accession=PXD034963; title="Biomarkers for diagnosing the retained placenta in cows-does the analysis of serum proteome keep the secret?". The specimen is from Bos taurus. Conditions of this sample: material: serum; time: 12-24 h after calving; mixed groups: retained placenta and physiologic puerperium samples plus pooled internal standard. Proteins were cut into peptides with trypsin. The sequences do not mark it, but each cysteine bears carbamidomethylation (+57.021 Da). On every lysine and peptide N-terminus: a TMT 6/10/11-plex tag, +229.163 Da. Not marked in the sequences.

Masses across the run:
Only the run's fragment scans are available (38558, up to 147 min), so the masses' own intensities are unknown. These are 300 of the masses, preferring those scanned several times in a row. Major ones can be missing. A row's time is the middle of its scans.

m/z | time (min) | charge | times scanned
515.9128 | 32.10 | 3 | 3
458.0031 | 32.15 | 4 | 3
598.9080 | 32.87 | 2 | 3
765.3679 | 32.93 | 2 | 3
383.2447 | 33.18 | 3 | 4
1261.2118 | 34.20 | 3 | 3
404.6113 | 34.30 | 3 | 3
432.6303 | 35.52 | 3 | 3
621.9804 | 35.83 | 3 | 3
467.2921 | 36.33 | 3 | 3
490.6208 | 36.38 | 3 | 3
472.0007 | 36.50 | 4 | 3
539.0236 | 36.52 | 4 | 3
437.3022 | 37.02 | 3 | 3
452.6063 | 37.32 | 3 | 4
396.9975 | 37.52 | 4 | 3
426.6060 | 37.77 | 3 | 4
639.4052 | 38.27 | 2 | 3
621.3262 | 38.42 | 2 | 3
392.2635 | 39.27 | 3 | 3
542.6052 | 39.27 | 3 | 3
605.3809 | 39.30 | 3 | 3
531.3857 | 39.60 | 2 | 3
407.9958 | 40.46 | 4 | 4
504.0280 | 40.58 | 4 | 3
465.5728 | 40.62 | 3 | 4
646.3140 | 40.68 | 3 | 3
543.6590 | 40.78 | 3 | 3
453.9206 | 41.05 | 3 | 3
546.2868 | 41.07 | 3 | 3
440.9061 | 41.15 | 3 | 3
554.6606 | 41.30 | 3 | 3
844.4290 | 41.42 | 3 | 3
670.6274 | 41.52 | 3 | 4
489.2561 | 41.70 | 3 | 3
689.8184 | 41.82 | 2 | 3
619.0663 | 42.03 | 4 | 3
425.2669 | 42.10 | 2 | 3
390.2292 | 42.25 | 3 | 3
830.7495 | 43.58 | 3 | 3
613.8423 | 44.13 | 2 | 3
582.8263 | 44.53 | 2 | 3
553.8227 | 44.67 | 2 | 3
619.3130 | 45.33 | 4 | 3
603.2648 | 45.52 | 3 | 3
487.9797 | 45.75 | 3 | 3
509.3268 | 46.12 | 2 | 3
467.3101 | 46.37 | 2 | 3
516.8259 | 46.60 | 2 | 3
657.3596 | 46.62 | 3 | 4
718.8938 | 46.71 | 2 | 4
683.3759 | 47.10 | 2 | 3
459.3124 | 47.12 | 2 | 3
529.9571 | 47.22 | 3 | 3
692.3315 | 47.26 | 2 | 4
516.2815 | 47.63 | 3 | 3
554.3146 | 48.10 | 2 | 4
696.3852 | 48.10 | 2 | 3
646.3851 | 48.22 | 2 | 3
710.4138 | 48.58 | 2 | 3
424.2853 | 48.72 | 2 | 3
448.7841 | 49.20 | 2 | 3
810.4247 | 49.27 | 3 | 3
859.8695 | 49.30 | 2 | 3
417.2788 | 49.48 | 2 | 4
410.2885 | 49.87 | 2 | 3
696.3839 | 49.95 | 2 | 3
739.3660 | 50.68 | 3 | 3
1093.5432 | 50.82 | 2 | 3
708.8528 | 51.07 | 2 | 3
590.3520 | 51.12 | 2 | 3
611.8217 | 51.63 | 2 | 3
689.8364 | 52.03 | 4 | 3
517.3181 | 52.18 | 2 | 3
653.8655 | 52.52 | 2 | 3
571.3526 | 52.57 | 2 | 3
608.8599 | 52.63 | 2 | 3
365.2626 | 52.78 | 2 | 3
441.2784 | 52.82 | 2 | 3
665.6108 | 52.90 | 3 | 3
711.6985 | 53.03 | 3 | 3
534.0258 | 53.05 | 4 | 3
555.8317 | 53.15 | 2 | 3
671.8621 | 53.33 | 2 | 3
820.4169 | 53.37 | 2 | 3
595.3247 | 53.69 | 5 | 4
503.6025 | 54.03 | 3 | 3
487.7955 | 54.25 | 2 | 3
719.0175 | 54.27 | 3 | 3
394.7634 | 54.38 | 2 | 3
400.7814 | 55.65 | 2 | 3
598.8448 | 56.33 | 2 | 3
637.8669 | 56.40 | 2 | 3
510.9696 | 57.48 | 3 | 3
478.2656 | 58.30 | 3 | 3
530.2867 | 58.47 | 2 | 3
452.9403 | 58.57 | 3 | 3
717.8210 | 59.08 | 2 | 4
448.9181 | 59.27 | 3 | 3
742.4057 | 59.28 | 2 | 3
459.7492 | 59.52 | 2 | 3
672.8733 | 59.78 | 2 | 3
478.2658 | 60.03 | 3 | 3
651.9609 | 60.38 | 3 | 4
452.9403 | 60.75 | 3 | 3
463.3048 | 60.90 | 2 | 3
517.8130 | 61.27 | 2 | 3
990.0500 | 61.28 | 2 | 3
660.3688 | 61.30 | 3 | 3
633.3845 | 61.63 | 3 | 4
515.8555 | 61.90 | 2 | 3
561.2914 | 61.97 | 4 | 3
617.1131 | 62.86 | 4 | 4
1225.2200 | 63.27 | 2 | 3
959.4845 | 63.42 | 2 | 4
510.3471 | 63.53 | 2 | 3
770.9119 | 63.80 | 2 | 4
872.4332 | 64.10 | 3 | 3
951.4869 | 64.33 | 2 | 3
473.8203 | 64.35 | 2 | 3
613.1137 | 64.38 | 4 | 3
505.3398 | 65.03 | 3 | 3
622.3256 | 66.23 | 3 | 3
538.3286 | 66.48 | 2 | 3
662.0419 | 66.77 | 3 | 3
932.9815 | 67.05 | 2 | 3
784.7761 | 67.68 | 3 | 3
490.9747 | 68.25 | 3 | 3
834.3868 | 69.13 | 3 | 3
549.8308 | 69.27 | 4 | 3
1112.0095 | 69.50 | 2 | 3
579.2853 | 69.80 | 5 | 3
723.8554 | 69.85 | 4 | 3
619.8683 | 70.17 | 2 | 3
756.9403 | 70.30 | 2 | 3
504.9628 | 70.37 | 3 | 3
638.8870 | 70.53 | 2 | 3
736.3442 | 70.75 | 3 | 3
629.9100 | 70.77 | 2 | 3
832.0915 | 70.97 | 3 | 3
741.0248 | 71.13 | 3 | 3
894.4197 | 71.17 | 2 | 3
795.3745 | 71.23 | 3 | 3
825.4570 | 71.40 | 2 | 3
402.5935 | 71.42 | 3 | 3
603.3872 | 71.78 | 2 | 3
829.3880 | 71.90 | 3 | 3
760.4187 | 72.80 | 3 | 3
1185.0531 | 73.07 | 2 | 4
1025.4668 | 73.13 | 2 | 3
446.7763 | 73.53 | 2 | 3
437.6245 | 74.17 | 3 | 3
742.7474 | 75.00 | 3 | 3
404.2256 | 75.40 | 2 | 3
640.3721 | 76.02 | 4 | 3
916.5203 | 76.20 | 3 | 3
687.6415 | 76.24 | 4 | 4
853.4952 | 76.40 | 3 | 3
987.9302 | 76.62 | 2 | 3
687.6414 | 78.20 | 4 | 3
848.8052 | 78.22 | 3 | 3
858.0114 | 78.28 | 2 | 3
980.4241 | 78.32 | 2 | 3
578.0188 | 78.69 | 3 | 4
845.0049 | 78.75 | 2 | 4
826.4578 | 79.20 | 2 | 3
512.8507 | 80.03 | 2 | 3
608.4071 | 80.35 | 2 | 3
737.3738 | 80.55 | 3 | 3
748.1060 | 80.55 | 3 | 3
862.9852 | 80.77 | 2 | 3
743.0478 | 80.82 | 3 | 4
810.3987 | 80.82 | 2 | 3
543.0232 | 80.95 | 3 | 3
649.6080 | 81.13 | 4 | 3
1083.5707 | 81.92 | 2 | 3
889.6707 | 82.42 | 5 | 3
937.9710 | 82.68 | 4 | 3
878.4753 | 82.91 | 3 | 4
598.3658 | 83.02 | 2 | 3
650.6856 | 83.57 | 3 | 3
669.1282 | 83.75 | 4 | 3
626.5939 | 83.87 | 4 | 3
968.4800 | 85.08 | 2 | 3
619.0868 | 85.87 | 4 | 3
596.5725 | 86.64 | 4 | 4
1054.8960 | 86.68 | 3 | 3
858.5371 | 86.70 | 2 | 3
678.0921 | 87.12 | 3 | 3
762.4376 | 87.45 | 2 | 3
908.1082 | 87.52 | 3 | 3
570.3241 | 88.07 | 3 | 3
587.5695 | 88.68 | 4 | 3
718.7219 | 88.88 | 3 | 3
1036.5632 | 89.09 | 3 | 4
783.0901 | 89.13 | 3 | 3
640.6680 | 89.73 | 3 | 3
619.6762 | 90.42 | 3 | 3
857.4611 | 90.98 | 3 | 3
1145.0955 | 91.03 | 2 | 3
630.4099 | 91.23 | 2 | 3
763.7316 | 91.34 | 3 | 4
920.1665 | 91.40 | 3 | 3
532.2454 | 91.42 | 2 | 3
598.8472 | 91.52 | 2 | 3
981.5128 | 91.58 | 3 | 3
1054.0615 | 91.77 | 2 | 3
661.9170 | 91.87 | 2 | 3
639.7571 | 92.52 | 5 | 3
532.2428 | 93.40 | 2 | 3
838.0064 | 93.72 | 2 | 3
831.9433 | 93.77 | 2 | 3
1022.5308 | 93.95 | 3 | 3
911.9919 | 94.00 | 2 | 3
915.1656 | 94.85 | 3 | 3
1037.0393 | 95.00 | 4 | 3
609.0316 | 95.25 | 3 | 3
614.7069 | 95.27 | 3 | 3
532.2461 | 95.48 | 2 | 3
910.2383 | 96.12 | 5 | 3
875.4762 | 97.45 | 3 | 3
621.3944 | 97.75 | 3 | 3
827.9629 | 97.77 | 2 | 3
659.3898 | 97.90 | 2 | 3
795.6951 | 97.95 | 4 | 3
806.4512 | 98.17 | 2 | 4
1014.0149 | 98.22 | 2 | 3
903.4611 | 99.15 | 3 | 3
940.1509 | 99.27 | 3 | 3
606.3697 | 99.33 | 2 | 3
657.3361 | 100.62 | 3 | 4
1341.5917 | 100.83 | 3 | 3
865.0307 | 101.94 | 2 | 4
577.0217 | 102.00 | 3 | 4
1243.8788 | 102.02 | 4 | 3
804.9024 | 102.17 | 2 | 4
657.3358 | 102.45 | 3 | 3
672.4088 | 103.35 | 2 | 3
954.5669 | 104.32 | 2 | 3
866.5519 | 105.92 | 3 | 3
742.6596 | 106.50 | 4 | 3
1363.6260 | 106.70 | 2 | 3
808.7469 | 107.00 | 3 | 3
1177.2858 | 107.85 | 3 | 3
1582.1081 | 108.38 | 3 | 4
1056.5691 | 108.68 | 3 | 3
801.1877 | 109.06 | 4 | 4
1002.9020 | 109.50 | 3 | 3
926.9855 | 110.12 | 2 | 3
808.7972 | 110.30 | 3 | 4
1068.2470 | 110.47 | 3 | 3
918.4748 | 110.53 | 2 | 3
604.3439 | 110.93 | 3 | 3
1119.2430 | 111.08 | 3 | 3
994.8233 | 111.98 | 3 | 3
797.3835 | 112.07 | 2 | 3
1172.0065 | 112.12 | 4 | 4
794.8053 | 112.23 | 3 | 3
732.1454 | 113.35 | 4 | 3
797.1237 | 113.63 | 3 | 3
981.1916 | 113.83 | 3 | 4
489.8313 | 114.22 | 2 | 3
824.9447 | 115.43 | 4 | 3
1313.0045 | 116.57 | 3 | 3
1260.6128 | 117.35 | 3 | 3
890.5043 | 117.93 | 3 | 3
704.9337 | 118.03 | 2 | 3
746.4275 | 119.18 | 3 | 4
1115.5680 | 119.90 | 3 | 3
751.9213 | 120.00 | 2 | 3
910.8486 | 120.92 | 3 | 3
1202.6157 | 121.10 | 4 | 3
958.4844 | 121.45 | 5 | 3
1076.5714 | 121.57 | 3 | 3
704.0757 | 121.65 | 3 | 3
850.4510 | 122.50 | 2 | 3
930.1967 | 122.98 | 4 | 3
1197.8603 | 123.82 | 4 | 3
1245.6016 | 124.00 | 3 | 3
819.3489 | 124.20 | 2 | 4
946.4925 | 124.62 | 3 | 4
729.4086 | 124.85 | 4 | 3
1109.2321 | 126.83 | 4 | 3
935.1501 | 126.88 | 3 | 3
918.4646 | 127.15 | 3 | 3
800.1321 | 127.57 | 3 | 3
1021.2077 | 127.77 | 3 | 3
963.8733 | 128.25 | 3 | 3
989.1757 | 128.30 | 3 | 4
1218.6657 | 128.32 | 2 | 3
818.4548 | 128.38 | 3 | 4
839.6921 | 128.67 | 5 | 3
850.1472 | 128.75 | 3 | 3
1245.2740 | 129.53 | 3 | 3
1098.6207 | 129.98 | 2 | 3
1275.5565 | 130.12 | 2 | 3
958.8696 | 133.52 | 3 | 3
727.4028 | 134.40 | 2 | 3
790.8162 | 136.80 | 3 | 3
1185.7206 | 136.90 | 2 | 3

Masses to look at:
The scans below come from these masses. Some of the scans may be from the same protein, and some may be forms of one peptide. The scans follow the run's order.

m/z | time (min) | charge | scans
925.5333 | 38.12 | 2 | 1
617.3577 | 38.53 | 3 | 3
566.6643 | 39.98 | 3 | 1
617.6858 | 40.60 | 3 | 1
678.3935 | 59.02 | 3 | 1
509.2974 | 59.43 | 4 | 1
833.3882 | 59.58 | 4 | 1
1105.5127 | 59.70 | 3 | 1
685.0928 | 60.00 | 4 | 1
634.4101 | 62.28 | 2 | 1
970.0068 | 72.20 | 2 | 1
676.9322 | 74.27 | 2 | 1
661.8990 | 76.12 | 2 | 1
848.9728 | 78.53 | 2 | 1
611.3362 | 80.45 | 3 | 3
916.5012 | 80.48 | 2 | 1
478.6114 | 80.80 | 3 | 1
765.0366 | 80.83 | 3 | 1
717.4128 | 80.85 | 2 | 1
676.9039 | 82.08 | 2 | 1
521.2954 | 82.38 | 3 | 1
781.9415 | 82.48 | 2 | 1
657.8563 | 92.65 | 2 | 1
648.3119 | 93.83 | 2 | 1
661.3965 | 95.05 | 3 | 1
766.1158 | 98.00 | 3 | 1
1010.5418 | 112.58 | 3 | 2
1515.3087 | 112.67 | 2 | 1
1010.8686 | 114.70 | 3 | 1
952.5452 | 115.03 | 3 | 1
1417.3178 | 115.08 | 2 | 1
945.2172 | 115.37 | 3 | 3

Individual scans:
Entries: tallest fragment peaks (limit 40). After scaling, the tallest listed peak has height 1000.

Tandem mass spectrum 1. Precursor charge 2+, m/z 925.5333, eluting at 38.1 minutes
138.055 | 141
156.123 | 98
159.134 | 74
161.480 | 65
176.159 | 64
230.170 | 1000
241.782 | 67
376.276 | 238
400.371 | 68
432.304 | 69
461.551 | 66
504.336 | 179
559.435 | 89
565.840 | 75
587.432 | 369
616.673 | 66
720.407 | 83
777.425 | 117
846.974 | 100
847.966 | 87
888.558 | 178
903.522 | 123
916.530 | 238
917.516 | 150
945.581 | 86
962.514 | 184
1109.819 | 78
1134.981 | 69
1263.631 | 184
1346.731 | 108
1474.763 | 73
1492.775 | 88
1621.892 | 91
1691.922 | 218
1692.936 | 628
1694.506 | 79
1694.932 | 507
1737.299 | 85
Fragment ions:
230.170 → whole tag
376.276 → y1+
504.336 → y2+
559.435 → a1+
565.840 → b7++
587.432 → b1+
720.407 → y4+
777.425 → y5+
888.558 → b4+
916.530 → prec-H2O++
945.581 → b5+
962.514 → y7+
1263.631 → y10+
1346.731 → b9+
1474.763 → b10+
Suggested sequence: KATEGQGSEQK (0.99)
Source protein: Antithrombin-III (SERPINC1, P41361)

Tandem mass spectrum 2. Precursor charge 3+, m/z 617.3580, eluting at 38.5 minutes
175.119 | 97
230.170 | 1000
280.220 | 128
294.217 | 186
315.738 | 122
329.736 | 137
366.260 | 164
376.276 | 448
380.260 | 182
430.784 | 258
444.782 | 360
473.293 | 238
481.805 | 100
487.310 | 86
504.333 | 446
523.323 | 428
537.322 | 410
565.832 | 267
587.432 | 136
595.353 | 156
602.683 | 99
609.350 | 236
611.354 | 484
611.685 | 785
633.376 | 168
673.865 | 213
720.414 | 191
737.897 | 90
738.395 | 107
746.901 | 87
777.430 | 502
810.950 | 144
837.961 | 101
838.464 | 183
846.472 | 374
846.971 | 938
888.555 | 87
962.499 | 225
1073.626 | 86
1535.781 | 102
The same neutral mass as scan 1, at another charge and at about the same time. The peaks in common include scan 1's b1+, b4+, b7++, y1+, y2+, y4+ and y5+.
Fragment ions:
230.170 → whole tag
294.217 → b1++
329.736 → b2++
376.276 → y1+
380.260 → b3++
444.782 → b4++
473.293 → b5++
487.310 → y2-NH3+
504.333 → y2+
537.322 → b6++
565.832 → b7++
587.432 → b1+
609.350 → b8++
611.354 → prec-H2O+++
611.685 → prec-NH3+++
633.376 → y3+
673.865 → b9++
720.414 → y4+
737.897 → b10++
738.395 → b10++ 13C
777.430 → y5+
888.555 → b4+
1073.626 → b6+
Suggested sequence: KATEGQGSEQK (0.99)
Source protein: Antithrombin-III (SERPINC1, P41361)

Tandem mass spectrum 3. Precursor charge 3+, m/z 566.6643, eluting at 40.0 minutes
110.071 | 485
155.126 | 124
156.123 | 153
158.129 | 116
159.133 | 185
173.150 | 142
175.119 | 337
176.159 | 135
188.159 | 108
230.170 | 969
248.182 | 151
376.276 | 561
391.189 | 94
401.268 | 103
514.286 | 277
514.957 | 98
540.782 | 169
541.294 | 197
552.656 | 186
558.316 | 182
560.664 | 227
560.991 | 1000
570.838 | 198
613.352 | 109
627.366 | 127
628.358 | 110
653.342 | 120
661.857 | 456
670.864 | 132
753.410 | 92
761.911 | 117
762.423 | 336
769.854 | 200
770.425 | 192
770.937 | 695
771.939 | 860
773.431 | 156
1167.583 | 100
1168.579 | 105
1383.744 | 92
Fragment ions:
230.170 → whole tag
376.276 → y1+
541.294 → b3-NH3+
558.316 → b3+
560.664 → prec-H2O+++
560.991 → prec-NH3+++
570.838 → y5++
628.358 → y6++
653.342 → b7-NH3++
661.857 → b7++
Suggested sequence: GRDYEKDK (0.90)
Source protein: Vitamin D-binding protein (GC, Q3MHN5)

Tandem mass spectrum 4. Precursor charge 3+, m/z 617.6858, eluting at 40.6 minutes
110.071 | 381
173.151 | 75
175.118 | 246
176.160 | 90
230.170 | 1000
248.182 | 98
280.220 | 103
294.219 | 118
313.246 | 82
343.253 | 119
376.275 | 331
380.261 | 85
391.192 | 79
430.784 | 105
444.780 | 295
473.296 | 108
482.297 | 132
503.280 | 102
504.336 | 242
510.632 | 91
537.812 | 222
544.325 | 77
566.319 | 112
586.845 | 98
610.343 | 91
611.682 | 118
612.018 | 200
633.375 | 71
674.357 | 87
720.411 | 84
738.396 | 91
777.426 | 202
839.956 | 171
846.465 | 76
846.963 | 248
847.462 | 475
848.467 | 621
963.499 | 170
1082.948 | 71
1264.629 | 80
Relative to scan 2, this peptide measures about 0.98 Da heavier. Recurring here: that scan's b3++, b4++, b5++, y1+, y2+, y3+, y4+ and y5+. Moved by the same mass, divided by the ion's charge: that scan's b6++ to 537.812, b7++ to 566.319, b9++ to 674.357, b10++ to 738.396.
Fragment ions:
230.170 → whole tag
294.219 → b1++
376.275 → y1+
380.261 → b3++
444.780 → b4++
473.296 → b5++
504.336 → y2+
537.812 → b6++
566.319 → b7++
611.682 → prec-H2O+++
612.018 → prec-NH3+++
633.375 → y3+
674.357 → b9++
720.411 → y4+
738.396 → b10++
777.426 → y5+
963.499 → y7+
1264.629 → y10+
Suggested sequence: KATEGQ(deam)GSEQK (0.99)
Source protein: Antithrombin-III (SERPINC1, P41361)

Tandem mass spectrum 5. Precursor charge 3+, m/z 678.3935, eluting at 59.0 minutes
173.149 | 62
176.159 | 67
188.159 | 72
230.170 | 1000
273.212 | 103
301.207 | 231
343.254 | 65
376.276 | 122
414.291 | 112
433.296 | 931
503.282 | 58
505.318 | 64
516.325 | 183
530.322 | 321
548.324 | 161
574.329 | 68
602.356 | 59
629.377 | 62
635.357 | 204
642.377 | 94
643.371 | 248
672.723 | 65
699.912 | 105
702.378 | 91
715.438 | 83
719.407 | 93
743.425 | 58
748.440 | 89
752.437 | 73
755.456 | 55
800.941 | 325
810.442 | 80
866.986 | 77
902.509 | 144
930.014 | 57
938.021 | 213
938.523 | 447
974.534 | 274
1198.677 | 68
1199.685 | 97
Fragment ions:
230.170 → whole tag
273.212 → a1+
301.207 → b1+
376.276 → y1+
414.291 → b2+
433.296 → y2+
530.322 → b5++
548.324 → y3+
635.357 → y4+
643.371 → b7++
672.723 → prec-NH3+++
699.912 → b8++
702.378 → b4+
743.425 → b9++
748.440 → y5+
800.941 → b10++
810.442 → y10++
866.986 → y11++
974.534 → y7+
Suggested sequence: ALCQKPEISN(deam)GK (0.99)
Source protein: Sushi domain-containing protein (G3N0S9)

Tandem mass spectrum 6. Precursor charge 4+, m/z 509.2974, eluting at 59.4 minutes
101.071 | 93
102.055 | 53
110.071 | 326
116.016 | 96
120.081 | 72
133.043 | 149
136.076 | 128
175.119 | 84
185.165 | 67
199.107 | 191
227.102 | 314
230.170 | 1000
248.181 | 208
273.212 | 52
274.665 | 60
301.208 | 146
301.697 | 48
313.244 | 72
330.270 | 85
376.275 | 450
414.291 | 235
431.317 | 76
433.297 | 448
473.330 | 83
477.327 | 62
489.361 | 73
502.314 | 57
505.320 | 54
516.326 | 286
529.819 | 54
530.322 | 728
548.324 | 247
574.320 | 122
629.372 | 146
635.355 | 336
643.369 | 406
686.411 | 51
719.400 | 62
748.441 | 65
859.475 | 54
Fragment ions:
101.071 → Q immonium
102.055 → E immonium
133.043 → C(cam) immonium
199.107 → PE-CO internal
227.102 → PE internal
230.170 → whole tag
273.212 → a1+
274.665 → y3++
301.208 → b1+
376.275 → y1+
414.291 → b2+
433.297 → y2+
530.322 → b5++
548.324 → y3+
574.320 → b3+
635.355 → y4+
643.369 → b7++
748.441 → y5+
859.475 → y6-H2O+
Suggested sequence: ALCQKPEISN(deam)GK selected as M+1 (0.90)
Source protein: Sushi domain-containing protein (G3N0S9)

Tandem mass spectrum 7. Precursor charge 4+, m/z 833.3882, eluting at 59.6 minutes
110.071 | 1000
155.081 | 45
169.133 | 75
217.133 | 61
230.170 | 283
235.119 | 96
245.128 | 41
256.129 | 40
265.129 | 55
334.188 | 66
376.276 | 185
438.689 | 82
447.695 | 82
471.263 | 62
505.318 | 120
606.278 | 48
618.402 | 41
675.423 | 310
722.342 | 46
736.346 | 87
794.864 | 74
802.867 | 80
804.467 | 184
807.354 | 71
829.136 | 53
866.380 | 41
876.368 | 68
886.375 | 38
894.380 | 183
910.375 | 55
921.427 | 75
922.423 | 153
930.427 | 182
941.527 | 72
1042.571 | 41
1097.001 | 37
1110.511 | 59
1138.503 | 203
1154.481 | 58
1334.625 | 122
Fragment ions:
110.071 → H immonium
217.133 → PF-CO internal
230.170 → whole tag
245.128 → PF internal
256.129 → GTP internal
334.188 → PVH internal
376.276 → y1+
471.263 → y6++
505.318 → y2+
606.278 → b3+
618.402 → y3+
675.423 → y4+
736.346 → b11++
794.864 → y11++
804.467 → y5+
807.354 → b5+
829.136 → prec-NH3++++
876.368 → b6-H2O+
894.380 → b6+
921.427 → y14-H2O++
930.427 → y14++
941.527 → y6+
1042.571 → y7+
1110.511 → a8+
1138.503 → b8+
1334.625 → b10+
Suggested sequence: SCESNSPFPVHP(ox)GTPECCTHEGLEK (0.60) / SCESNSPFPVHPGTP(ox)ECCTHEGLEK (0.05) / none of these (0.35)
The peaks do not settle the modification site.
Source protein: Vitamin D-binding protein (GC, Q3MHN5), if the peptide is right

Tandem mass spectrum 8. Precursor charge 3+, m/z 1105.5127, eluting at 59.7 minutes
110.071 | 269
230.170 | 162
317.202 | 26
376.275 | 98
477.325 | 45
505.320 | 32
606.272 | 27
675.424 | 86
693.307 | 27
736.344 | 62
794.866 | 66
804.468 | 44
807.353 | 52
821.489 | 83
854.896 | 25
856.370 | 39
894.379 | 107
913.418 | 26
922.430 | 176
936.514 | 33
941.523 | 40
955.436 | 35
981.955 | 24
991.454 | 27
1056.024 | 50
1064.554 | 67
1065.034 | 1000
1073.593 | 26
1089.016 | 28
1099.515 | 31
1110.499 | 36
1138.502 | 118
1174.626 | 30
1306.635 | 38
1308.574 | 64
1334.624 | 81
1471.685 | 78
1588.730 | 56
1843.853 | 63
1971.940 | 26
Fragment ions:
110.071 → H immonium
230.170 → whole tag
317.202 → b1+
376.275 → y1+
505.320 → y2+
606.272 → b3+
675.424 → y4+
693.307 → b4+
736.344 → b11++
794.866 → y11++
804.468 → y5+
807.353 → b5+
854.896 → b14-H2O++
894.379 → b6+
913.418 → y14-H2O++
922.430 → y14++
941.523 → y6+
981.955 → y15-H2O++
1089.016 → y17++
1099.515 → prec-H2O+++
1138.502 → b8+
1306.635 → a10+
1334.624 → b10+
1471.685 → b11+
1588.730 → y11+
1843.853 → y14+
Suggested sequence: SCESNSPFPVHPGTPECCTHEGLEK (0.99)
Source protein: Vitamin D-binding protein (GC, Q3MHN5)

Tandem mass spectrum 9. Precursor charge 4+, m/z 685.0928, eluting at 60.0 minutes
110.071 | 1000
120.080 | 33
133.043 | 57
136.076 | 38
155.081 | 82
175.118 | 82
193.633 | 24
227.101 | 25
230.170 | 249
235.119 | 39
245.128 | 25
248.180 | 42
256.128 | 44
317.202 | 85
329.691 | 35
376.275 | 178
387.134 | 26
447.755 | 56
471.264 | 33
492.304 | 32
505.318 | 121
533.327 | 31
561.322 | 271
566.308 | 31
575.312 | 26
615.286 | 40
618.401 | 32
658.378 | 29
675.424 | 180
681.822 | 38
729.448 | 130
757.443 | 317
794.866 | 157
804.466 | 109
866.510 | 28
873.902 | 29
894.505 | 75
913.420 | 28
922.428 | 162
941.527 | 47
Relative to scan 8, the neutral mass is about 577.17 Da lighter. Recurring here: scan 8's b1+, y1+, y2+, y4+, y5+, y6+, y11++ and y14++. Shifted by that mass, divided by the ion's charge: scan 8's b8+ to 561.322 (b3+ here), b10+ to 757.443 (b5+ here), b11+ to 894.505 (b6+ here), b11++ to 447.755 (b6++ here).
Fragment ions:
110.071 → H immonium
120.080 → F immonium
133.043 → C(cam) immonium
155.081 → PG internal
227.101 → PE internal
230.170 → whole tag
235.119 → HP internal
245.128 → PF internal
256.128 → PGT internal
317.202 → b1+
376.275 → y1+
387.134 → PEC internal
447.755 → b6++
471.264 → y6++
505.318 → y2+
533.327 → a3+
561.322 → b3+
566.308 → b9-H2O++
575.312 → b9++
615.286 → y14+++
618.401 → y3+
658.378 → b4+
675.424 → y4+
681.822 → y9++
729.448 → a5+
757.443 → b5+
794.866 → y11++
804.466 → y5+
866.510 → a6+
873.902 → y13++
894.505 → b6+
913.420 → y14-H2O++
922.428 → y14++
941.527 → y6+
Suggested sequence: SPFPVHPGTPECCTHEGLEK (0.99)
Source protein: Vitamin D-binding protein (GC, Q3MHN5)

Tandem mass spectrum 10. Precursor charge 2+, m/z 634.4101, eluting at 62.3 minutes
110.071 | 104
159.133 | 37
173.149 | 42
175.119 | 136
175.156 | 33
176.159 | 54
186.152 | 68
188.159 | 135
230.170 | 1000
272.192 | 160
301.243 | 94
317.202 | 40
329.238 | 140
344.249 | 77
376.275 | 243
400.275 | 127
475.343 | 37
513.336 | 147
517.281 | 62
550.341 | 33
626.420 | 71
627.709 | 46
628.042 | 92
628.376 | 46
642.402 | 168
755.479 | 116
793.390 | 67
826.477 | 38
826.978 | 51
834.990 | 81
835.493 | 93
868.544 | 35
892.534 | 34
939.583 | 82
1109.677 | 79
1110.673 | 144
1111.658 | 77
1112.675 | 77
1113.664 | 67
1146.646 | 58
Fragment ions:
110.071 → H immonium
230.170 → whole tag
301.243 → a1+
329.238 → b1+
376.275 → y1+
400.275 → b2+
513.336 → y2+
626.420 → y3+
642.402 → b4+
755.479 → b5+
868.544 → y5+
939.583 → y6+
Suggested sequence: VALELHK (0.95)
Source protein: Sushi domain-containing protein (G3N0S9)

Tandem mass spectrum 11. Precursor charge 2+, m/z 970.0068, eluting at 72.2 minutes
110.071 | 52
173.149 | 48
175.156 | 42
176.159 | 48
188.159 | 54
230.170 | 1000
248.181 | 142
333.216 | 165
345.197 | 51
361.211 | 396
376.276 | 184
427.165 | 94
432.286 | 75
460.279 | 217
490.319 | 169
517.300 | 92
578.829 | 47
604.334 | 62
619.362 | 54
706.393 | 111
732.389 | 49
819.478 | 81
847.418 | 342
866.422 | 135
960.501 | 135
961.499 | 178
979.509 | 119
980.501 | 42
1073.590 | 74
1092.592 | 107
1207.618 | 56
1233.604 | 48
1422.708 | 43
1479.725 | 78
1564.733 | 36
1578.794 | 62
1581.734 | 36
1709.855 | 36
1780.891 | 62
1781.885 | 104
Fragment ions:
230.170 → whole tag
333.216 → a1+
361.211 → b1+
376.276 → y1+
432.286 → a2+
460.279 → b2+
490.319 → y2+
517.300 → b3+
604.334 → b4+
619.362 → y3+
706.393 → y4+
732.389 → b5+
847.418 → b6+
866.422 → y5+
960.501 → b7+
961.499 → prec-NH3++
979.509 → y6+
1073.590 → b8+
1092.592 → y7+
1207.618 → y8+
1422.708 → y10+
1479.725 → y11+
1578.794 → y12+
Suggested sequence: MVGSQDILCSENK (0.99)
Source protein: Sushi domain-containing protein (G3N0S9)

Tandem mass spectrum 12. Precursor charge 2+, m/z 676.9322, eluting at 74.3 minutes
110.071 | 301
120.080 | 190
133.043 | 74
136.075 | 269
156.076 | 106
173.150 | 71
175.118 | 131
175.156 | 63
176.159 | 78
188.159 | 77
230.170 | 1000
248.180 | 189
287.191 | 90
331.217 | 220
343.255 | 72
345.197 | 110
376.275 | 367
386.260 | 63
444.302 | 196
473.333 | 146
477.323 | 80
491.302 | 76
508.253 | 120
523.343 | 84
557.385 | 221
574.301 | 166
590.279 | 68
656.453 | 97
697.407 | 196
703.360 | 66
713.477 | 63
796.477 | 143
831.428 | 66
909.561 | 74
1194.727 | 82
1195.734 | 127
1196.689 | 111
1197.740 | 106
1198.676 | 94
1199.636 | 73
Fragment ions:
136.075 → Y immonium
230.170 → whole tag
331.217 → b1+
376.275 → y1+
444.302 → b2+
477.323 → y2+
557.385 → b3+
656.453 → b4+
697.407 → y4+
713.477 → b5+
796.477 → y5+
909.561 → y6+
Suggested sequence: TLLVGYTK (0.99)
Source protein: Vitamin D-binding protein (GC, Q3MHN5)

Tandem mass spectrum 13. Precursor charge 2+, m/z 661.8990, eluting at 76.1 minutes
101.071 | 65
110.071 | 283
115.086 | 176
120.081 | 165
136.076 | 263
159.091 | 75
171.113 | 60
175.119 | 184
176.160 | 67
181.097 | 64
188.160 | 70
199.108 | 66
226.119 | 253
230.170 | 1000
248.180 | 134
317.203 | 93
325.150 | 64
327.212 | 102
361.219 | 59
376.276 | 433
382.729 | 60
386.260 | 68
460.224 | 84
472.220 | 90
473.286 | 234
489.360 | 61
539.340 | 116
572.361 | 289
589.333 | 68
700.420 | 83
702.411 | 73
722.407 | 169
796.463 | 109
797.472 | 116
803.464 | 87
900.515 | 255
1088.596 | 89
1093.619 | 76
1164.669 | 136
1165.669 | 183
Fragment ions:
120.081 → F immonium
230.170 → whole tag
376.276 → y1+
489.360 → y2+
796.463 → y4+
Suggested sequence: PTVCFLK (0.55) / none of these (0.45)
Source protein: Vitamin D-binding protein (GC, Q3MHN5), if the peptide is right

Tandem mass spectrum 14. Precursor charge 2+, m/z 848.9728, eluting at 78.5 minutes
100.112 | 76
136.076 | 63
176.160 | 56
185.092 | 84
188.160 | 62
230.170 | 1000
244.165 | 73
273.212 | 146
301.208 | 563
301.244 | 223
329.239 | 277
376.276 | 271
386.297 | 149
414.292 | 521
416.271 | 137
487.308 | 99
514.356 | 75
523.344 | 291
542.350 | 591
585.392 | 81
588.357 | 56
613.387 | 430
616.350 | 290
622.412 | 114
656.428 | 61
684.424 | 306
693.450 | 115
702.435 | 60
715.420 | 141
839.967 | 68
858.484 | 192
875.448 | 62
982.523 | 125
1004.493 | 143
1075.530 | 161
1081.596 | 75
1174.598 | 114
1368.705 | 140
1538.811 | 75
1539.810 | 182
Fragment ions:
230.170 → whole tag
301.244 → a1+
329.239 → b1+
376.276 → y1+
416.271 → b2+
487.308 → b3+
523.344 → y2+
588.357 → a4+
616.350 → b4+
622.412 → y3+
693.450 → y4+
715.420 → b5+
839.967 → prec-H2O++
875.448 → b6+
982.523 → y6+
1004.493 → b7+
1075.530 → b8+
1081.596 → y7+
1174.598 → b9+
1368.705 → y10+
Suggested sequence: VSAEVCEAVFK (0.99)
Source protein: Sushi domain-containing protein (G3N0S9)

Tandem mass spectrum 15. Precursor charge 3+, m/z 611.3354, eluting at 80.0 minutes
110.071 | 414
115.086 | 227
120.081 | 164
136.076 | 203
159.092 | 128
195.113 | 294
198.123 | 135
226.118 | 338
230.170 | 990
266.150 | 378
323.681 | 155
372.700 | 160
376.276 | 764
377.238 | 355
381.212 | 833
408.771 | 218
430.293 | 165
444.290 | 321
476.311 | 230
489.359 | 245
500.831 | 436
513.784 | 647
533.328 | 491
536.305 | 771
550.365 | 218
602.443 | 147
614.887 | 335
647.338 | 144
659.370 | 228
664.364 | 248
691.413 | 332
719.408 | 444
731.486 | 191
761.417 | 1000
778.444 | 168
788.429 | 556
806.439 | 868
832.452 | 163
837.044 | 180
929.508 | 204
Fragment ions:
120.081 → F immonium
159.092 → W immonium
195.113 → PP internal
198.123 → PQ-CO internal
226.118 → PQ internal
230.170 → whole tag
266.150 → PPA internal
372.700 → y4-NH3++
376.276 → y1+
377.238 → b1+
381.212 → y4++
476.311 → b2+
513.784 → y7++
533.328 → b3+
536.305 → y2+
647.338 → y3-NH3+
664.364 → y3+
691.413 → a4+
719.408 → b4+
761.417 → y4+
778.444 → a5+
788.429 → b5-H2O+
806.439 → b5+
832.452 → y5+
929.508 → y6+
Suggested sequence: FVGWSPPAPQCK (0.99)
Source protein: Sushi domain-containing protein (G3N0S9)

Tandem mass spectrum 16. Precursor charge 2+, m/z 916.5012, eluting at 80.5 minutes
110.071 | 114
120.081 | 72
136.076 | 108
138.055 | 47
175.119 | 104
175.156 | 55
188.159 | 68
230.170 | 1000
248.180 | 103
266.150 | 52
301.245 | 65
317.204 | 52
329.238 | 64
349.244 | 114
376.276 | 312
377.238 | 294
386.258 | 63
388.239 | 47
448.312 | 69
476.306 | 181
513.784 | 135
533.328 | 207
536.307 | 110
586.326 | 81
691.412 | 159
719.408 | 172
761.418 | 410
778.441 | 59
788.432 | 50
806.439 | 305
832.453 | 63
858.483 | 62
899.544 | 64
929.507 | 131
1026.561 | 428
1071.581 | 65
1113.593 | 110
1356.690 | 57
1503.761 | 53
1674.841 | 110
Same neutral mass as scan 15, at another charge. Shared peaks include that scan's b4+, b5+, y1+, y2+, y4+, y5+, y6+ and y7++.
Fragment ions:
120.081 → F immonium
230.170 → whole tag
266.150 → PPA internal
349.244 → a1+
376.276 → y1+
377.238 → b1+
448.312 → a2+
476.306 → b2+
513.784 → y7++
533.328 → b3+
536.307 → y2+
691.412 → a4+
719.408 → b4+
761.418 → y4+
778.441 → a5+
788.432 → b5-H2O+
806.439 → b5+
832.453 → y5+
929.507 → y6+
1026.561 → y7+
1071.581 → b8+
1113.593 → y8+
1356.690 → y10+
Suggested sequence: FVGWSPPAPQCK (0.99)
Source protein: Sushi domain-containing protein (G3N0S9)

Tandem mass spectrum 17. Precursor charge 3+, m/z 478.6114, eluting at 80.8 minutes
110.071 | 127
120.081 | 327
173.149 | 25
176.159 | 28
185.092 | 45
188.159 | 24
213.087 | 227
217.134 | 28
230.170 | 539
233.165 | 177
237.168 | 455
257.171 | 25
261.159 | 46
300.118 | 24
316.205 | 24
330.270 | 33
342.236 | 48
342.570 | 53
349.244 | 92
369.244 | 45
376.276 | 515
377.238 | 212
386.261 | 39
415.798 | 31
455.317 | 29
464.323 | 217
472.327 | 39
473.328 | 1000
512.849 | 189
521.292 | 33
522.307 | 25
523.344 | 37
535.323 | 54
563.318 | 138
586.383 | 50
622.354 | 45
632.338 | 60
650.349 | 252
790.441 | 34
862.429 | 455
Fragment ions:
120.081 → F immonium
185.092 → SP internal
213.087 → PD internal
230.170 → whole tag
237.168 → y2++
300.118 → SPD internal
349.244 → a1+
376.276 → y1+
377.238 → b1+
455.317 → y2-H2O+
473.328 → y2+
535.323 → a2+
563.318 → b2+
622.354 → a3+
632.338 → b3-H2O+
650.349 → b3+
862.429 → b5+
Suggested sequence: FWSPDVPK (0.99)
Source protein: Sushi domain-containing protein (G3N0S9)

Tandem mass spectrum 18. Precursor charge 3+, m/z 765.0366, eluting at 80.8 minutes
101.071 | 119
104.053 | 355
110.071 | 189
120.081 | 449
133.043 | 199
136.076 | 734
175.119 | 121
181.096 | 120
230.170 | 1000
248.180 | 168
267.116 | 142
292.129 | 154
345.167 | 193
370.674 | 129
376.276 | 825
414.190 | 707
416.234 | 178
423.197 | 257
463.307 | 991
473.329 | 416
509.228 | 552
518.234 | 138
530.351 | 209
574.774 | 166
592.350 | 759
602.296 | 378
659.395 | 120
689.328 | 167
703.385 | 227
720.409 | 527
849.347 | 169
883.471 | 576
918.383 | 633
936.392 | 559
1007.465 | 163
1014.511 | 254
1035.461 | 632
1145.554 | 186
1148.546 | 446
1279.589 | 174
Fragment ions:
101.071 → Q immonium
104.053 → M immonium
133.043 → C(cam) immonium
136.076 → Y immonium
230.170 → whole tag
292.129 → YQ internal
376.276 → y1+
416.234 → b2+
463.307 → y2+
592.350 → y3+
602.296 → b4+
689.328 → b5+
703.385 → y4-NH3+
720.409 → y4+
883.471 → y5+
918.383 → b7-H2O+
936.392 → b7+
1007.465 → a8+
1014.511 → y6+
1035.461 → b8+
1145.554 → y7+
1148.546 → b9+
1279.589 → b10+
Suggested sequence: ADGESCSVLMMYQESK (0.99)
Source protein: Antithrombin-III (SERPINC1, P41361)

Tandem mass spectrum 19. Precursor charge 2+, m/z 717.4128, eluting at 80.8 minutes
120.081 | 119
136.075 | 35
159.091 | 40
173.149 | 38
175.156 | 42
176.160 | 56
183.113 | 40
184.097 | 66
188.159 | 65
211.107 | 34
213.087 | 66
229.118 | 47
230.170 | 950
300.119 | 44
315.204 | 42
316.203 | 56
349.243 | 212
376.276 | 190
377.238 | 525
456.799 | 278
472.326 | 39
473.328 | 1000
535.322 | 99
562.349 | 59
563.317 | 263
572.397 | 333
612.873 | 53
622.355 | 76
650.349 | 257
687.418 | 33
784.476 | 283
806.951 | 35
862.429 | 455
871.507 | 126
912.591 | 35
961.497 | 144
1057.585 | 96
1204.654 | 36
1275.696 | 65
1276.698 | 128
Same neutral mass as scan 17, in a different charge state and at about the same time. Shared peaks include that scan's b1+, b2+, b3+, b5+, y1+ and y2+.
Fragment ions:
120.081 → F immonium
159.091 → W immonium
213.087 → PD internal
230.170 → whole tag
300.119 → SPD internal
349.243 → a1+
376.276 → y1+
377.238 → b1+
473.328 → y2+
535.322 → a2+
563.317 → b2+
572.397 → y3+
622.355 → a3+
650.349 → b3+
687.418 → y4+
784.476 → y5+
862.429 → b5+
871.507 → y6+
961.497 → b6+
1057.585 → y7+
Suggested sequence: FWSPDVPK (0.99)
Source protein: Sushi domain-containing protein (G3N0S9)

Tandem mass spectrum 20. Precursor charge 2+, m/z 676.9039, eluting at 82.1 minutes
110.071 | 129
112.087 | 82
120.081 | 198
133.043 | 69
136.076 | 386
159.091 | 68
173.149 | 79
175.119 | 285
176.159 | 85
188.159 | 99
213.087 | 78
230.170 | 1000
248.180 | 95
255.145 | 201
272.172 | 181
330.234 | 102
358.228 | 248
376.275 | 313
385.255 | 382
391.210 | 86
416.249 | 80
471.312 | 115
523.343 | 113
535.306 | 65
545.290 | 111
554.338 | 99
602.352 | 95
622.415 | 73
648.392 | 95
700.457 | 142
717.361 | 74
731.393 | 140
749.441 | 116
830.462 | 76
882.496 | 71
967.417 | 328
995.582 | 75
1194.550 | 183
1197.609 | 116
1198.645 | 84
Fragment ions:
120.081 → F immonium
230.170 → whole tag
330.234 → a1+
358.228 → b1+
376.275 → y1+
471.312 → b2+
523.343 → y2+
602.352 → b3+
622.415 → y3+
731.393 → b4+
830.462 → b5+
882.496 → y5+
995.582 → y6+
Suggested sequence: QLMEVFK (0.99)
Source protein: Antithrombin-III (SERPINC1, P41361)

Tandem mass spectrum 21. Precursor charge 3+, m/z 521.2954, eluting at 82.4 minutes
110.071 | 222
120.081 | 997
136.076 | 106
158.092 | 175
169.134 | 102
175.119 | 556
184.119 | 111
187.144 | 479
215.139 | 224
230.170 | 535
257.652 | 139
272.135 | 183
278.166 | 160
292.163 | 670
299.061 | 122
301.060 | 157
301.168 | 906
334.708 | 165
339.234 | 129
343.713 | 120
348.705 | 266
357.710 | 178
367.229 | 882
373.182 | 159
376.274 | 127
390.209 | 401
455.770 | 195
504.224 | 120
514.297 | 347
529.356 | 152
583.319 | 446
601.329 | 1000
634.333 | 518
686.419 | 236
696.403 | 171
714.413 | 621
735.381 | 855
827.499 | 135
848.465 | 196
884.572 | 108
Fragment ions:
110.071 → H immonium
120.081 → F immonium
158.092 → y1-NH3+
175.119 → y1+
184.119 → b1++
187.144 → LT-CO internal
215.139 → LT internal
230.170 → whole tag
257.652 → b2++
272.135 → y2-NH3+
292.163 → b3-H2O++
301.168 → b3++
339.234 → a1+
348.705 → b4-H2O++
357.710 → b4++
367.229 → b1+
373.182 → y3-NH3+
390.209 → y3+
455.770 → b6-H2O++
504.224 → y4-NH3+
514.297 → b2+
583.319 → b3-H2O+
601.329 → b3+
634.333 → y5+
686.419 → a4+
696.403 → b4-H2O+
714.413 → b4+
735.381 → y6+
827.499 → b5+
848.465 → y7+
Suggested sequence: HFSLLTIMTNR (0.99)
Source protein: Vitamin D-binding protein (GC, Q3MHN5)

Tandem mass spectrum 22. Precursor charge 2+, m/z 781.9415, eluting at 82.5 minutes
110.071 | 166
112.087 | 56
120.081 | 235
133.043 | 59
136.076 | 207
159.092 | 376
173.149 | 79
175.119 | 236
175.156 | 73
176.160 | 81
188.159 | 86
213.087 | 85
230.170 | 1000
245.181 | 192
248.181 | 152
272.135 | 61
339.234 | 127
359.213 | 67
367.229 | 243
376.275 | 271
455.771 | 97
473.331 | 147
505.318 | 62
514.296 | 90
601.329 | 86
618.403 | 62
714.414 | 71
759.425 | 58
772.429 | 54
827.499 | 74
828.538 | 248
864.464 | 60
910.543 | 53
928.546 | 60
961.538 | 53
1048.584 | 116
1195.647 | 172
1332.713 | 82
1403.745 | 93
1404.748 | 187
Fragment ions:
110.071 → H immonium
112.087 → R-NH3 immonium
120.081 → F immonium
175.119 → y1+
230.170 → whole tag
272.135 → y2-NH3+
339.234 → a1+
367.229 → b1+
455.771 → b6-H2O++
514.296 → b2+
601.329 → b3+
714.414 → b4+
772.429 → prec-H2O++
827.499 → b5+
910.543 → b6-H2O+
928.546 → b6+
1048.584 → y9+
1195.647 → y10+
Suggested sequence: HFSLLTIMTNR selected as M+1 (0.99)
Source protein: Vitamin D-binding protein (GC, Q3MHN5)

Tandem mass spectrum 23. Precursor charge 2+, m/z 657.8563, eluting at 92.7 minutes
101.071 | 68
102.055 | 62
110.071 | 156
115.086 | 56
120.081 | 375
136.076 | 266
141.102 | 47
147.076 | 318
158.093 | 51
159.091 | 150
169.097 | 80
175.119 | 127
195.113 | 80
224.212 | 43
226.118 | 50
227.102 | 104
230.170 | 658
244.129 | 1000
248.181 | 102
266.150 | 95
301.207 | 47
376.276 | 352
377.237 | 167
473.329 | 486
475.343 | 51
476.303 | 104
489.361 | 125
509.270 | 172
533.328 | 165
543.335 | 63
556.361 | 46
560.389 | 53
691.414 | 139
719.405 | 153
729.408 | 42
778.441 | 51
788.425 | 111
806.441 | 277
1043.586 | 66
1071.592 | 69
Against scan 15, this peptide measures about 517.29 Da lighter. The peaks in common include scan 15's b1+, b2+, b3+, b4+ and b5+. Shifted by that mass: that scan's y3+ to 147.076 (y1+ here), y4+ to 244.129 (y2+ here).
Fragment ions:
101.071 → Q immonium
120.081 → F immonium
141.102 → PA-CO internal
147.076 → y1+
159.091 → W immonium
169.097 → PA internal
195.113 → PP internal
226.118 → y2-H2O+
227.102 → y2-NH3+
230.170 → whole tag
244.129 → y2+
266.150 → PPA internal
377.237 → b1+
476.303 → b2+
509.270 → y5+
533.328 → b3+
691.414 → a4+
719.405 → b4+
778.441 → a5+
788.425 → b5-H2O+
806.441 → b5+
1043.586 → a8+
1071.592 → b8+
Suggested sequence: FVGWSPPAPQ (0.99)
Source protein: Sushi domain-containing protein (G3N0S9)

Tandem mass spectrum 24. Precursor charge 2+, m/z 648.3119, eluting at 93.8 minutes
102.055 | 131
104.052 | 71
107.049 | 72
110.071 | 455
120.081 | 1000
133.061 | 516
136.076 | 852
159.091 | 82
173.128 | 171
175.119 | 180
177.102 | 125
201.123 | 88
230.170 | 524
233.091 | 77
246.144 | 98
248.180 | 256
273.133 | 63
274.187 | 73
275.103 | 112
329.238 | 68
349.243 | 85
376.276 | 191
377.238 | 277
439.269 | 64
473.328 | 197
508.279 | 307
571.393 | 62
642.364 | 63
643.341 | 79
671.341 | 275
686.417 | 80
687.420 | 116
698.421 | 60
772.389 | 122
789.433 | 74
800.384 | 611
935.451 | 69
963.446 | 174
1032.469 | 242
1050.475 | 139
Fragment ions:
102.055 → E immonium
104.052 → M immonium
120.081 → F immonium
133.061 → y1+
136.076 → Y immonium
173.128 → SI-CO internal
201.123 → SI internal
230.170 → whole tag
246.144 → y2+
349.243 → a1+
377.238 → b1+
508.279 → b2+
643.341 → a3+
671.341 → b3+
772.389 → a4+
800.384 → b4+
935.451 → a5+
963.446 → b5+
1032.469 → b6-H2O+
1050.475 → b6+
Suggested sequence: FMYEYSIN (0.99)
Source protein: Vitamin D-binding protein (GC, Q3MHN5)

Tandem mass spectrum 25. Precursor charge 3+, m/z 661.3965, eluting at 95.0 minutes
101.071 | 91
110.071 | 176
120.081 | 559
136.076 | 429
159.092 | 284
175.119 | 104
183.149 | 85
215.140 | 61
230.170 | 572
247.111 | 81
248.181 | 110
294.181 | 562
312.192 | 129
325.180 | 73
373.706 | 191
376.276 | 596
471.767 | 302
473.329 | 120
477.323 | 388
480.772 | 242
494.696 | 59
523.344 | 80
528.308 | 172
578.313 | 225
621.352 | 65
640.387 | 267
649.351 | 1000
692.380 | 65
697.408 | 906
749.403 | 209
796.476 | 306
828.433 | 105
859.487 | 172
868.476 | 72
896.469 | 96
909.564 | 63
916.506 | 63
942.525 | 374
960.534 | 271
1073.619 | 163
Against scan 12, this peptide measures about 629.32 Da heavier. The peaks in common include that scan's y1+, y2+, y4+, y5+ and y6+. Shifted by that mass: scan 12's b1+ to 960.534 (b7+ here), b2+ to 1073.619 (b8+ here).
Fragment ions:
101.071 → Q immonium
136.076 → Y immonium
215.140 → LT internal
230.170 → whole tag
294.181 → PLT-H2O internal
312.192 → PLT internal
376.276 → y1+
477.323 → y2+
578.313 → b3+
621.352 → a4+
640.387 → y3+
649.351 → b4+
697.408 → y4+
796.476 → y5+
859.487 → b6+
909.564 → y6+
942.525 → b7-H2O+
960.534 → b7+
1073.619 → b8+
Suggested sequence: YGQAPLTLLVGYTK (0.99)
Source protein: Vitamin D-binding protein (GC, Q3MHN5)

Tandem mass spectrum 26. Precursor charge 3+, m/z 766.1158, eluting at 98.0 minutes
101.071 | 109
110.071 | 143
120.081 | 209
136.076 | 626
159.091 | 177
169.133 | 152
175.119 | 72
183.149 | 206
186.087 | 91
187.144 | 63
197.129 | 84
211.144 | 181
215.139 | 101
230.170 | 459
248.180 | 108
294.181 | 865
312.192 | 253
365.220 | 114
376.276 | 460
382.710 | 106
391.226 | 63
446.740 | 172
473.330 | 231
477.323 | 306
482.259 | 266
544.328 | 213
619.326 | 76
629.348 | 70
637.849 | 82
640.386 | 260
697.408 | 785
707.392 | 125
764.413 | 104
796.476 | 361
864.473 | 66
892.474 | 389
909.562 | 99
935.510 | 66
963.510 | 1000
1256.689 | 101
Relative to scan 25, this peptide measures about 314.16 Da heavier. The peaks in common include scan 25's y1+, y2+, y3+, y4+, y5+ and y6+. Shifted by that mass: scan 25's b3+ to 892.474 (b6+ here), b4+ to 963.510 (b7+ here).
Fragment ions:
101.071 → Q immonium
136.076 → Y immonium
183.149 → PL-CO internal
186.087 → GQ internal
187.144 → LT-CO internal
197.129 → LT-H2O internal
211.144 → PL internal
215.139 → LT internal
230.170 → whole tag
294.181 → PLT-H2O internal
312.192 → PLT internal
376.276 → y1+
477.323 → y2+
544.328 → b3+
640.386 → y3+
697.408 → y4+
707.392 → b4+
764.413 → b5+
796.476 → y5+
864.473 → a6+
892.474 → b6+
909.562 → y6+
935.510 → a7+
963.510 → b7+
1256.689 → b10-H2O+
Suggested sequence: SINYGQAPLTLLVGYTK (0.99)
Source protein: Vitamin D-binding protein (GC, Q3MHN5)

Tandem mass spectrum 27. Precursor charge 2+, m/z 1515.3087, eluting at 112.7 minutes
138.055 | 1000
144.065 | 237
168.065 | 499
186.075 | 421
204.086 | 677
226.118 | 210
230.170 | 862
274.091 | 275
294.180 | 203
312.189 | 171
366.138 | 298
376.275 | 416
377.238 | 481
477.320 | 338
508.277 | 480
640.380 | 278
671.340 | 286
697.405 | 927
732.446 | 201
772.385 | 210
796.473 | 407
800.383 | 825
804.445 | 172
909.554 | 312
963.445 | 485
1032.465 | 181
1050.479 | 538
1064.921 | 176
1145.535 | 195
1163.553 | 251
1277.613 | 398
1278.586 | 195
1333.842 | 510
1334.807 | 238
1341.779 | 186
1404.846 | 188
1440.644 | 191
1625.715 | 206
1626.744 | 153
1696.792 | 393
Compared with scan 26, the neutral mass is about 733.28 Da heavier. The peaks in common include scan 26's y1+, y2+, y3+, y4+, y5+ and y6+. Shifted by that mass: scan 26's b3+ to 1277.613 (b8+ here), b4+ to 1440.644 (b9+ here), b7+ to 1696.792 (b12+ here).
Fragment ions:
230.170 → whole tag
294.180 → PLT-H2O internal
312.189 → PLT internal
376.275 → y1+
377.238 → b1+
477.320 → y2+
508.277 → b2+
640.380 → y3+
671.340 → b3+
697.405 → y4+
772.385 → a4+
796.473 → y5+
800.383 → b4+
909.554 → y6+
963.445 → b5+
1032.465 → b6-H2O+
1050.479 → b6+
1145.535 → b7-H2O+
1163.553 → b7+
1277.613 → b8+
1333.842 → y10+
1404.846 → y11+
1440.644 → b9+
1696.792 → b12+
Suggested sequence: FMYEYSINYGQAPLTLLVGYTK (0.99)
Source protein: Vitamin D-binding protein (GC, Q3MHN5)

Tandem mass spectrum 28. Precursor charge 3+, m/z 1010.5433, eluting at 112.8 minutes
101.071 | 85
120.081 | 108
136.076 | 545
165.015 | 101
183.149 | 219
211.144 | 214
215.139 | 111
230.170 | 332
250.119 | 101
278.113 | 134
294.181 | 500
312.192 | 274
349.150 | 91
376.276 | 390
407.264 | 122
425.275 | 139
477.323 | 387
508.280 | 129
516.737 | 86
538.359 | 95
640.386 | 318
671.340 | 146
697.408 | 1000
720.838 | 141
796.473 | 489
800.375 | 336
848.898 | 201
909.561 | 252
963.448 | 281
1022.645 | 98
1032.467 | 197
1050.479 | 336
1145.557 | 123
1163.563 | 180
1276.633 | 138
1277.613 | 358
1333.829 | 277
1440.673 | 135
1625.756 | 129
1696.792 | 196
The same neutral mass as scan 27, in a different charge state and at about the same time. Shared peaks include scan 27's b12+, y1+, y2+, y3+, y4+, y5+, y6+ and y10+.
Fragment ions:
101.071 → Q immonium
120.081 → F immonium
136.076 → Y immonium
183.149 → PL-CO internal
211.144 → PL internal
215.139 → LT internal
230.170 → whole tag
250.119 → NY-CO internal
278.113 → NY internal
294.181 → PLT-H2O internal
312.192 → PLT internal
349.150 → YGQ internal
376.276 → y1+
425.275 → PLTL internal
477.323 → y2+
508.280 → b2+
538.359 → PLTLL internal
640.386 → y3+
671.340 → b3+
697.408 → y4+
796.473 → y5+
909.561 → y6+
963.448 → b5+
1022.645 → y7+
1032.467 → b6-H2O+
1050.479 → b6+
1145.557 → b7-H2O+
1163.563 → b7+
1277.613 → b8+
1333.829 → y10+
1440.673 → b9+
1625.756 → b11+
1696.792 → b12+
Suggested sequence: FMYEYSINYGQAPLTLLVGYTK (0.99)
Source protein: Vitamin D-binding protein (GC, Q3MHN5)

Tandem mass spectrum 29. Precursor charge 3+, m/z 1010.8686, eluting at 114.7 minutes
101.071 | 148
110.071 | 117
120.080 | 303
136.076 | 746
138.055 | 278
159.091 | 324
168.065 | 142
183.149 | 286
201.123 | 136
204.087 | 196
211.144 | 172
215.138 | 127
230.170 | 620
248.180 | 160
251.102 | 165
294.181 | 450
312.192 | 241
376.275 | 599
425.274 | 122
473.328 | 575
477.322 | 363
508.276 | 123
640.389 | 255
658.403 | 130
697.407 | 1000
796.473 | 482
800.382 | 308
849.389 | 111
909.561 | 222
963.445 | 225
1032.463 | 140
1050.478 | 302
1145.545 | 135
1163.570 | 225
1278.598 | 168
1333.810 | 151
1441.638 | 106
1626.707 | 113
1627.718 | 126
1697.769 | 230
Compared with scan 28, the neutral mass is about 0.98 Da heavier. The peaks in common include scan 28's b7+, y1+, y2+, y3+, y4+, y5+, y6+ and y10+. Moved by the same mass: scan 28's b8+ to 1278.598, b9+ to 1441.638, b12+ to 1697.769.
Fragment ions:
101.071 → Q immonium
120.080 → F immonium
136.076 → Y immonium
183.149 → PL-CO internal
201.123 → SI internal
211.144 → PL internal
215.138 → LT internal
230.170 → whole tag
251.102 → YS internal
294.181 → PLT-H2O internal
312.192 → PLT internal
376.275 → y1+
425.274 → PLTL internal
477.322 → y2+
508.276 → b2+
640.389 → y3+
658.403 → y10-H2O++
697.407 → y4+
796.473 → y5+
800.382 → b4+
909.561 → y6+
963.445 → b5+
1032.463 → b6-H2O+
1050.478 → b6+
1145.545 → b7-H2O+
1163.570 → b7+
1278.598 → b8+
1333.810 → y10+
1441.638 → b9+
1697.769 → b12+
Suggested sequence: FMYEYSIN(deam)YGQAPLTLLVGYTK (0.98)
Source protein: Vitamin D-binding protein (GC, Q3MHN5)

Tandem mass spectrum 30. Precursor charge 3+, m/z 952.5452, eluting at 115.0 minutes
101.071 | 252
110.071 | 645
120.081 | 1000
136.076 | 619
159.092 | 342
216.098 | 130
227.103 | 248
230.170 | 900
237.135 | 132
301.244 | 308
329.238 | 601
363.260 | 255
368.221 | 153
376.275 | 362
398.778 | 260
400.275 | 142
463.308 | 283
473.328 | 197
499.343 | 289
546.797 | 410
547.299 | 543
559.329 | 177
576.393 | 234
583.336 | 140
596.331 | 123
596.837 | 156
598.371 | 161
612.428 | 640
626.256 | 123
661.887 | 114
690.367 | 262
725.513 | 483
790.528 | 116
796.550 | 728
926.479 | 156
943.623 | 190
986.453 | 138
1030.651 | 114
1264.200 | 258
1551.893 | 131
Fragment ions:
110.071 → H immonium
230.170 → whole tag
301.244 → a1+
329.238 → b1+
368.221 → b5++
376.275 → y1+
463.308 → y2+
499.343 → a3+
546.797 → b8++
547.299 → b8++ 13C
576.393 → y3+
596.331 → b9++
596.837 → b9++ 13C
598.371 → b4+
790.528 → y5+
926.479 → b15++
1264.200 → y21++
1551.893 → y12+
Suggested sequence: VPTAHLEDVLPLAEDITTILSK with a sodium ion in place of a proton (+21.982 Da) (unlocalised) (0.90)
Source protein: Vitamin D-binding protein (GC, Q3MHN5)

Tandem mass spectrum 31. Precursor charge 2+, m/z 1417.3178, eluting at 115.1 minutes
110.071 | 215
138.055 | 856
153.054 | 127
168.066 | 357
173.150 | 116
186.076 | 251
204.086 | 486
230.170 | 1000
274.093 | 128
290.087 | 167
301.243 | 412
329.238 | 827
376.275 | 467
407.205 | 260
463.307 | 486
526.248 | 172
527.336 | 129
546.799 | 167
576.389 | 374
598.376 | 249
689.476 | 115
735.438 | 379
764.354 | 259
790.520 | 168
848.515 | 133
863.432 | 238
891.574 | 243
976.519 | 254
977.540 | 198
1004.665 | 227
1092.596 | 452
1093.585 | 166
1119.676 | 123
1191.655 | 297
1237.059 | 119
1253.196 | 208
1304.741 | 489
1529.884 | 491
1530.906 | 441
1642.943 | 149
Against scan 30, this peptide measures about 21.99 Da lighter. Shared peaks include that scan's b1+, b4+, y1+, y2+, y3+ and y5+. Shifted by that mass, divided by the ion's charge: scan 30's y12+ to 1529.884, y21++ to 1253.196.
Fragment ions:
110.071 → H immonium
230.170 → whole tag
301.243 → a1+
329.238 → b1+
376.275 → y1+
407.205 → PTAH internal
463.307 → y2+
526.248 → PLAED internal
527.336 → b3+
576.389 → y3+
598.376 → b4+
689.476 → y4+
735.438 → b5+
790.520 → y5+
848.515 → b6+
891.574 → y6+
1004.665 → y7+
1092.596 → b8+
1119.676 → y8+
1191.655 → b9+
1253.196 → y21++
1304.741 → b10+
1529.884 → y12+
Suggested sequence: VPTAHLEDVLPLAEDITTILSK (0.99)
Source protein: Vitamin D-binding protein (GC, Q3MHN5)

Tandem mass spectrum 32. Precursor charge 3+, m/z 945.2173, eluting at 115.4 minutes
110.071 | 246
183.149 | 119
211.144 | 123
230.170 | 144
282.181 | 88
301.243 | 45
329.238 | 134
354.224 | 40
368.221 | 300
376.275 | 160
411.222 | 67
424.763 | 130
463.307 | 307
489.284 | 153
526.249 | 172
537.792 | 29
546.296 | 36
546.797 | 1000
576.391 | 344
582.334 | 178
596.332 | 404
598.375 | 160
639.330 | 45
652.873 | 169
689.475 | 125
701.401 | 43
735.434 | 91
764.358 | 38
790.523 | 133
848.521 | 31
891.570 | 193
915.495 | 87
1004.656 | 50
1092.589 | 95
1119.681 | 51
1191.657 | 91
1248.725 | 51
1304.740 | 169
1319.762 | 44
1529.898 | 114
The same neutral mass as scan 31, at another charge and at about the same time. The peaks in common include scan 31's y2+, y3+, y4+, y5+, y6+, y7+, y8+ and y12+.
Fragment ions:
110.071 → H immonium
183.149 → LP-CO internal
211.144 → LP internal
230.170 → whole tag
282.181 → PLA internal
301.243 → a1+
329.238 → b1+
368.221 → b5++
376.275 → y1+
411.222 → PLAE internal
424.763 → b6++
463.307 → y2+
489.284 → b7++
526.249 → PLAED internal
537.792 → b8-H2O++
546.797 → b8++
576.391 → y3+
596.332 → b9++
598.375 → b4+
639.330 → PLAEDI internal
652.873 → b10++
689.475 → y4+
701.401 → b11++
735.434 → b5+
790.523 → y5+
848.521 → b6+
891.570 → y6+
915.495 → b15++
1004.656 → y7+
1092.589 → b8+
1119.681 → y8+
1191.657 → b9+
1248.725 → y9+
1304.740 → b10+
1319.762 → y10+
1529.898 → y12+
Suggested sequence: VPTAHLEDVLPLAEDITTILSK (0.99)
Source protein: Vitamin D-binding protein (GC, Q3MHN5)

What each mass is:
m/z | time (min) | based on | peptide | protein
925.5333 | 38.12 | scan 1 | KATEGQGSEQK | SERPINC1
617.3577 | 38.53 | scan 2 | KATEGQGSEQK | SERPINC1
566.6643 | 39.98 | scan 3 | GRDYEKDK | GC
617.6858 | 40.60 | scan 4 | KATEGQ(deam)GSEQK | SERPINC1
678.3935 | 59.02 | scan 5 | ALCQKPEISN(deam)GK | Sushi domain-containing protein (G3N0S9)
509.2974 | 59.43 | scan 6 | ALCQKPEISN(deam)GK selected as M+1 | Sushi domain-containing protein (G3N0S9)
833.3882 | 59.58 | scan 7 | SCESNSPFPVHP(ox)GTPECCTHEGLEK (uncertain) | GC, if the peptide is right
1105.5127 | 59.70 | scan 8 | SCESNSPFPVHPGTPECCTHEGLEK | GC
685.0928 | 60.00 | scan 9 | SPFPVHPGTPECCTHEGLEK | GC
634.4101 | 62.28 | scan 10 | VALELHK | Sushi domain-containing protein (G3N0S9)
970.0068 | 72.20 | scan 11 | MVGSQDILCSENK | Sushi domain-containing protein (G3N0S9)
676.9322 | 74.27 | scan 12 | TLLVGYTK | GC
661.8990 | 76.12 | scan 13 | PTVCFLK (uncertain) | GC, if the peptide is right
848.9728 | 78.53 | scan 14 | VSAEVCEAVFK | Sushi domain-containing protein (G3N0S9)
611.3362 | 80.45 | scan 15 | FVGWSPPAPQCK | Sushi domain-containing protein (G3N0S9)
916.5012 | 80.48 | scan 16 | FVGWSPPAPQCK | Sushi domain-containing protein (G3N0S9)
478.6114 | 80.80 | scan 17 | FWSPDVPK | Sushi domain-containing protein (G3N0S9)
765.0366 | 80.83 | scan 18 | ADGESCSVLMMYQESK | SERPINC1
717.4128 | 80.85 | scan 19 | FWSPDVPK | Sushi domain-containing protein (G3N0S9)
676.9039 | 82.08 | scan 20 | QLMEVFK | SERPINC1
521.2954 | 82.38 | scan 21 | HFSLLTIMTNR | GC
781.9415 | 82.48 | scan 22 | HFSLLTIMTNR selected as M+1 | GC
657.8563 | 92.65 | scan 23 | FVGWSPPAPQ | Sushi domain-containing protein (G3N0S9)
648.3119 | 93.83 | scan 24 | FMYEYSIN | GC
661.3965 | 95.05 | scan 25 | YGQAPLTLLVGYTK | GC
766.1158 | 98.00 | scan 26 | SINYGQAPLTLLVGYTK | GC
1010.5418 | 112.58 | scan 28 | FMYEYSINYGQAPLTLLVGYTK | GC
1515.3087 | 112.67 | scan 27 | FMYEYSINYGQAPLTLLVGYTK | GC
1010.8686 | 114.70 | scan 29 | FMYEYSIN(deam)YGQAPLTLLVGYTK | GC
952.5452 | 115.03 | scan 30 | VPTAHLEDVLPLAEDITTILSK plus a sodium ion in place of a proton (+21.982 Da), site not determined | GC
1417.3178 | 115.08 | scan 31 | VPTAHLEDVLPLAEDITTILSK | GC
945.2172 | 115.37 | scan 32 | VPTAHLEDVLPLAEDITTILSK | GC

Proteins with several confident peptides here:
- Scans 1, 2, 4, 18 and 20: 3 peptides of Antithrombin-III (SERPINC1, P41361). These scans cover residues 62-72, 134-140 and 275-290 of its 465 residues.
- Scans 3, 8, 9, 12, 21, 22, 24, 25, 26, 27, 28, 29, 30, 31 and 32: 10 peptides of Vitamin D-binding protein (GC, Q3MHN5). These scans cover residues 20-27, 95-119, 159-180, 208-218 and 243-264 of its 474 residues. Scans 7 and 13 may belong here too.
- Scans 5, 6, 10, 11, 14, 15, 16, 17, 19 and 23: 7 peptides of Sushi domain-containing protein (G3N0S9). These scans cover residues 71-94, 118-138, 142-152 and 168-174 of its 192 residues.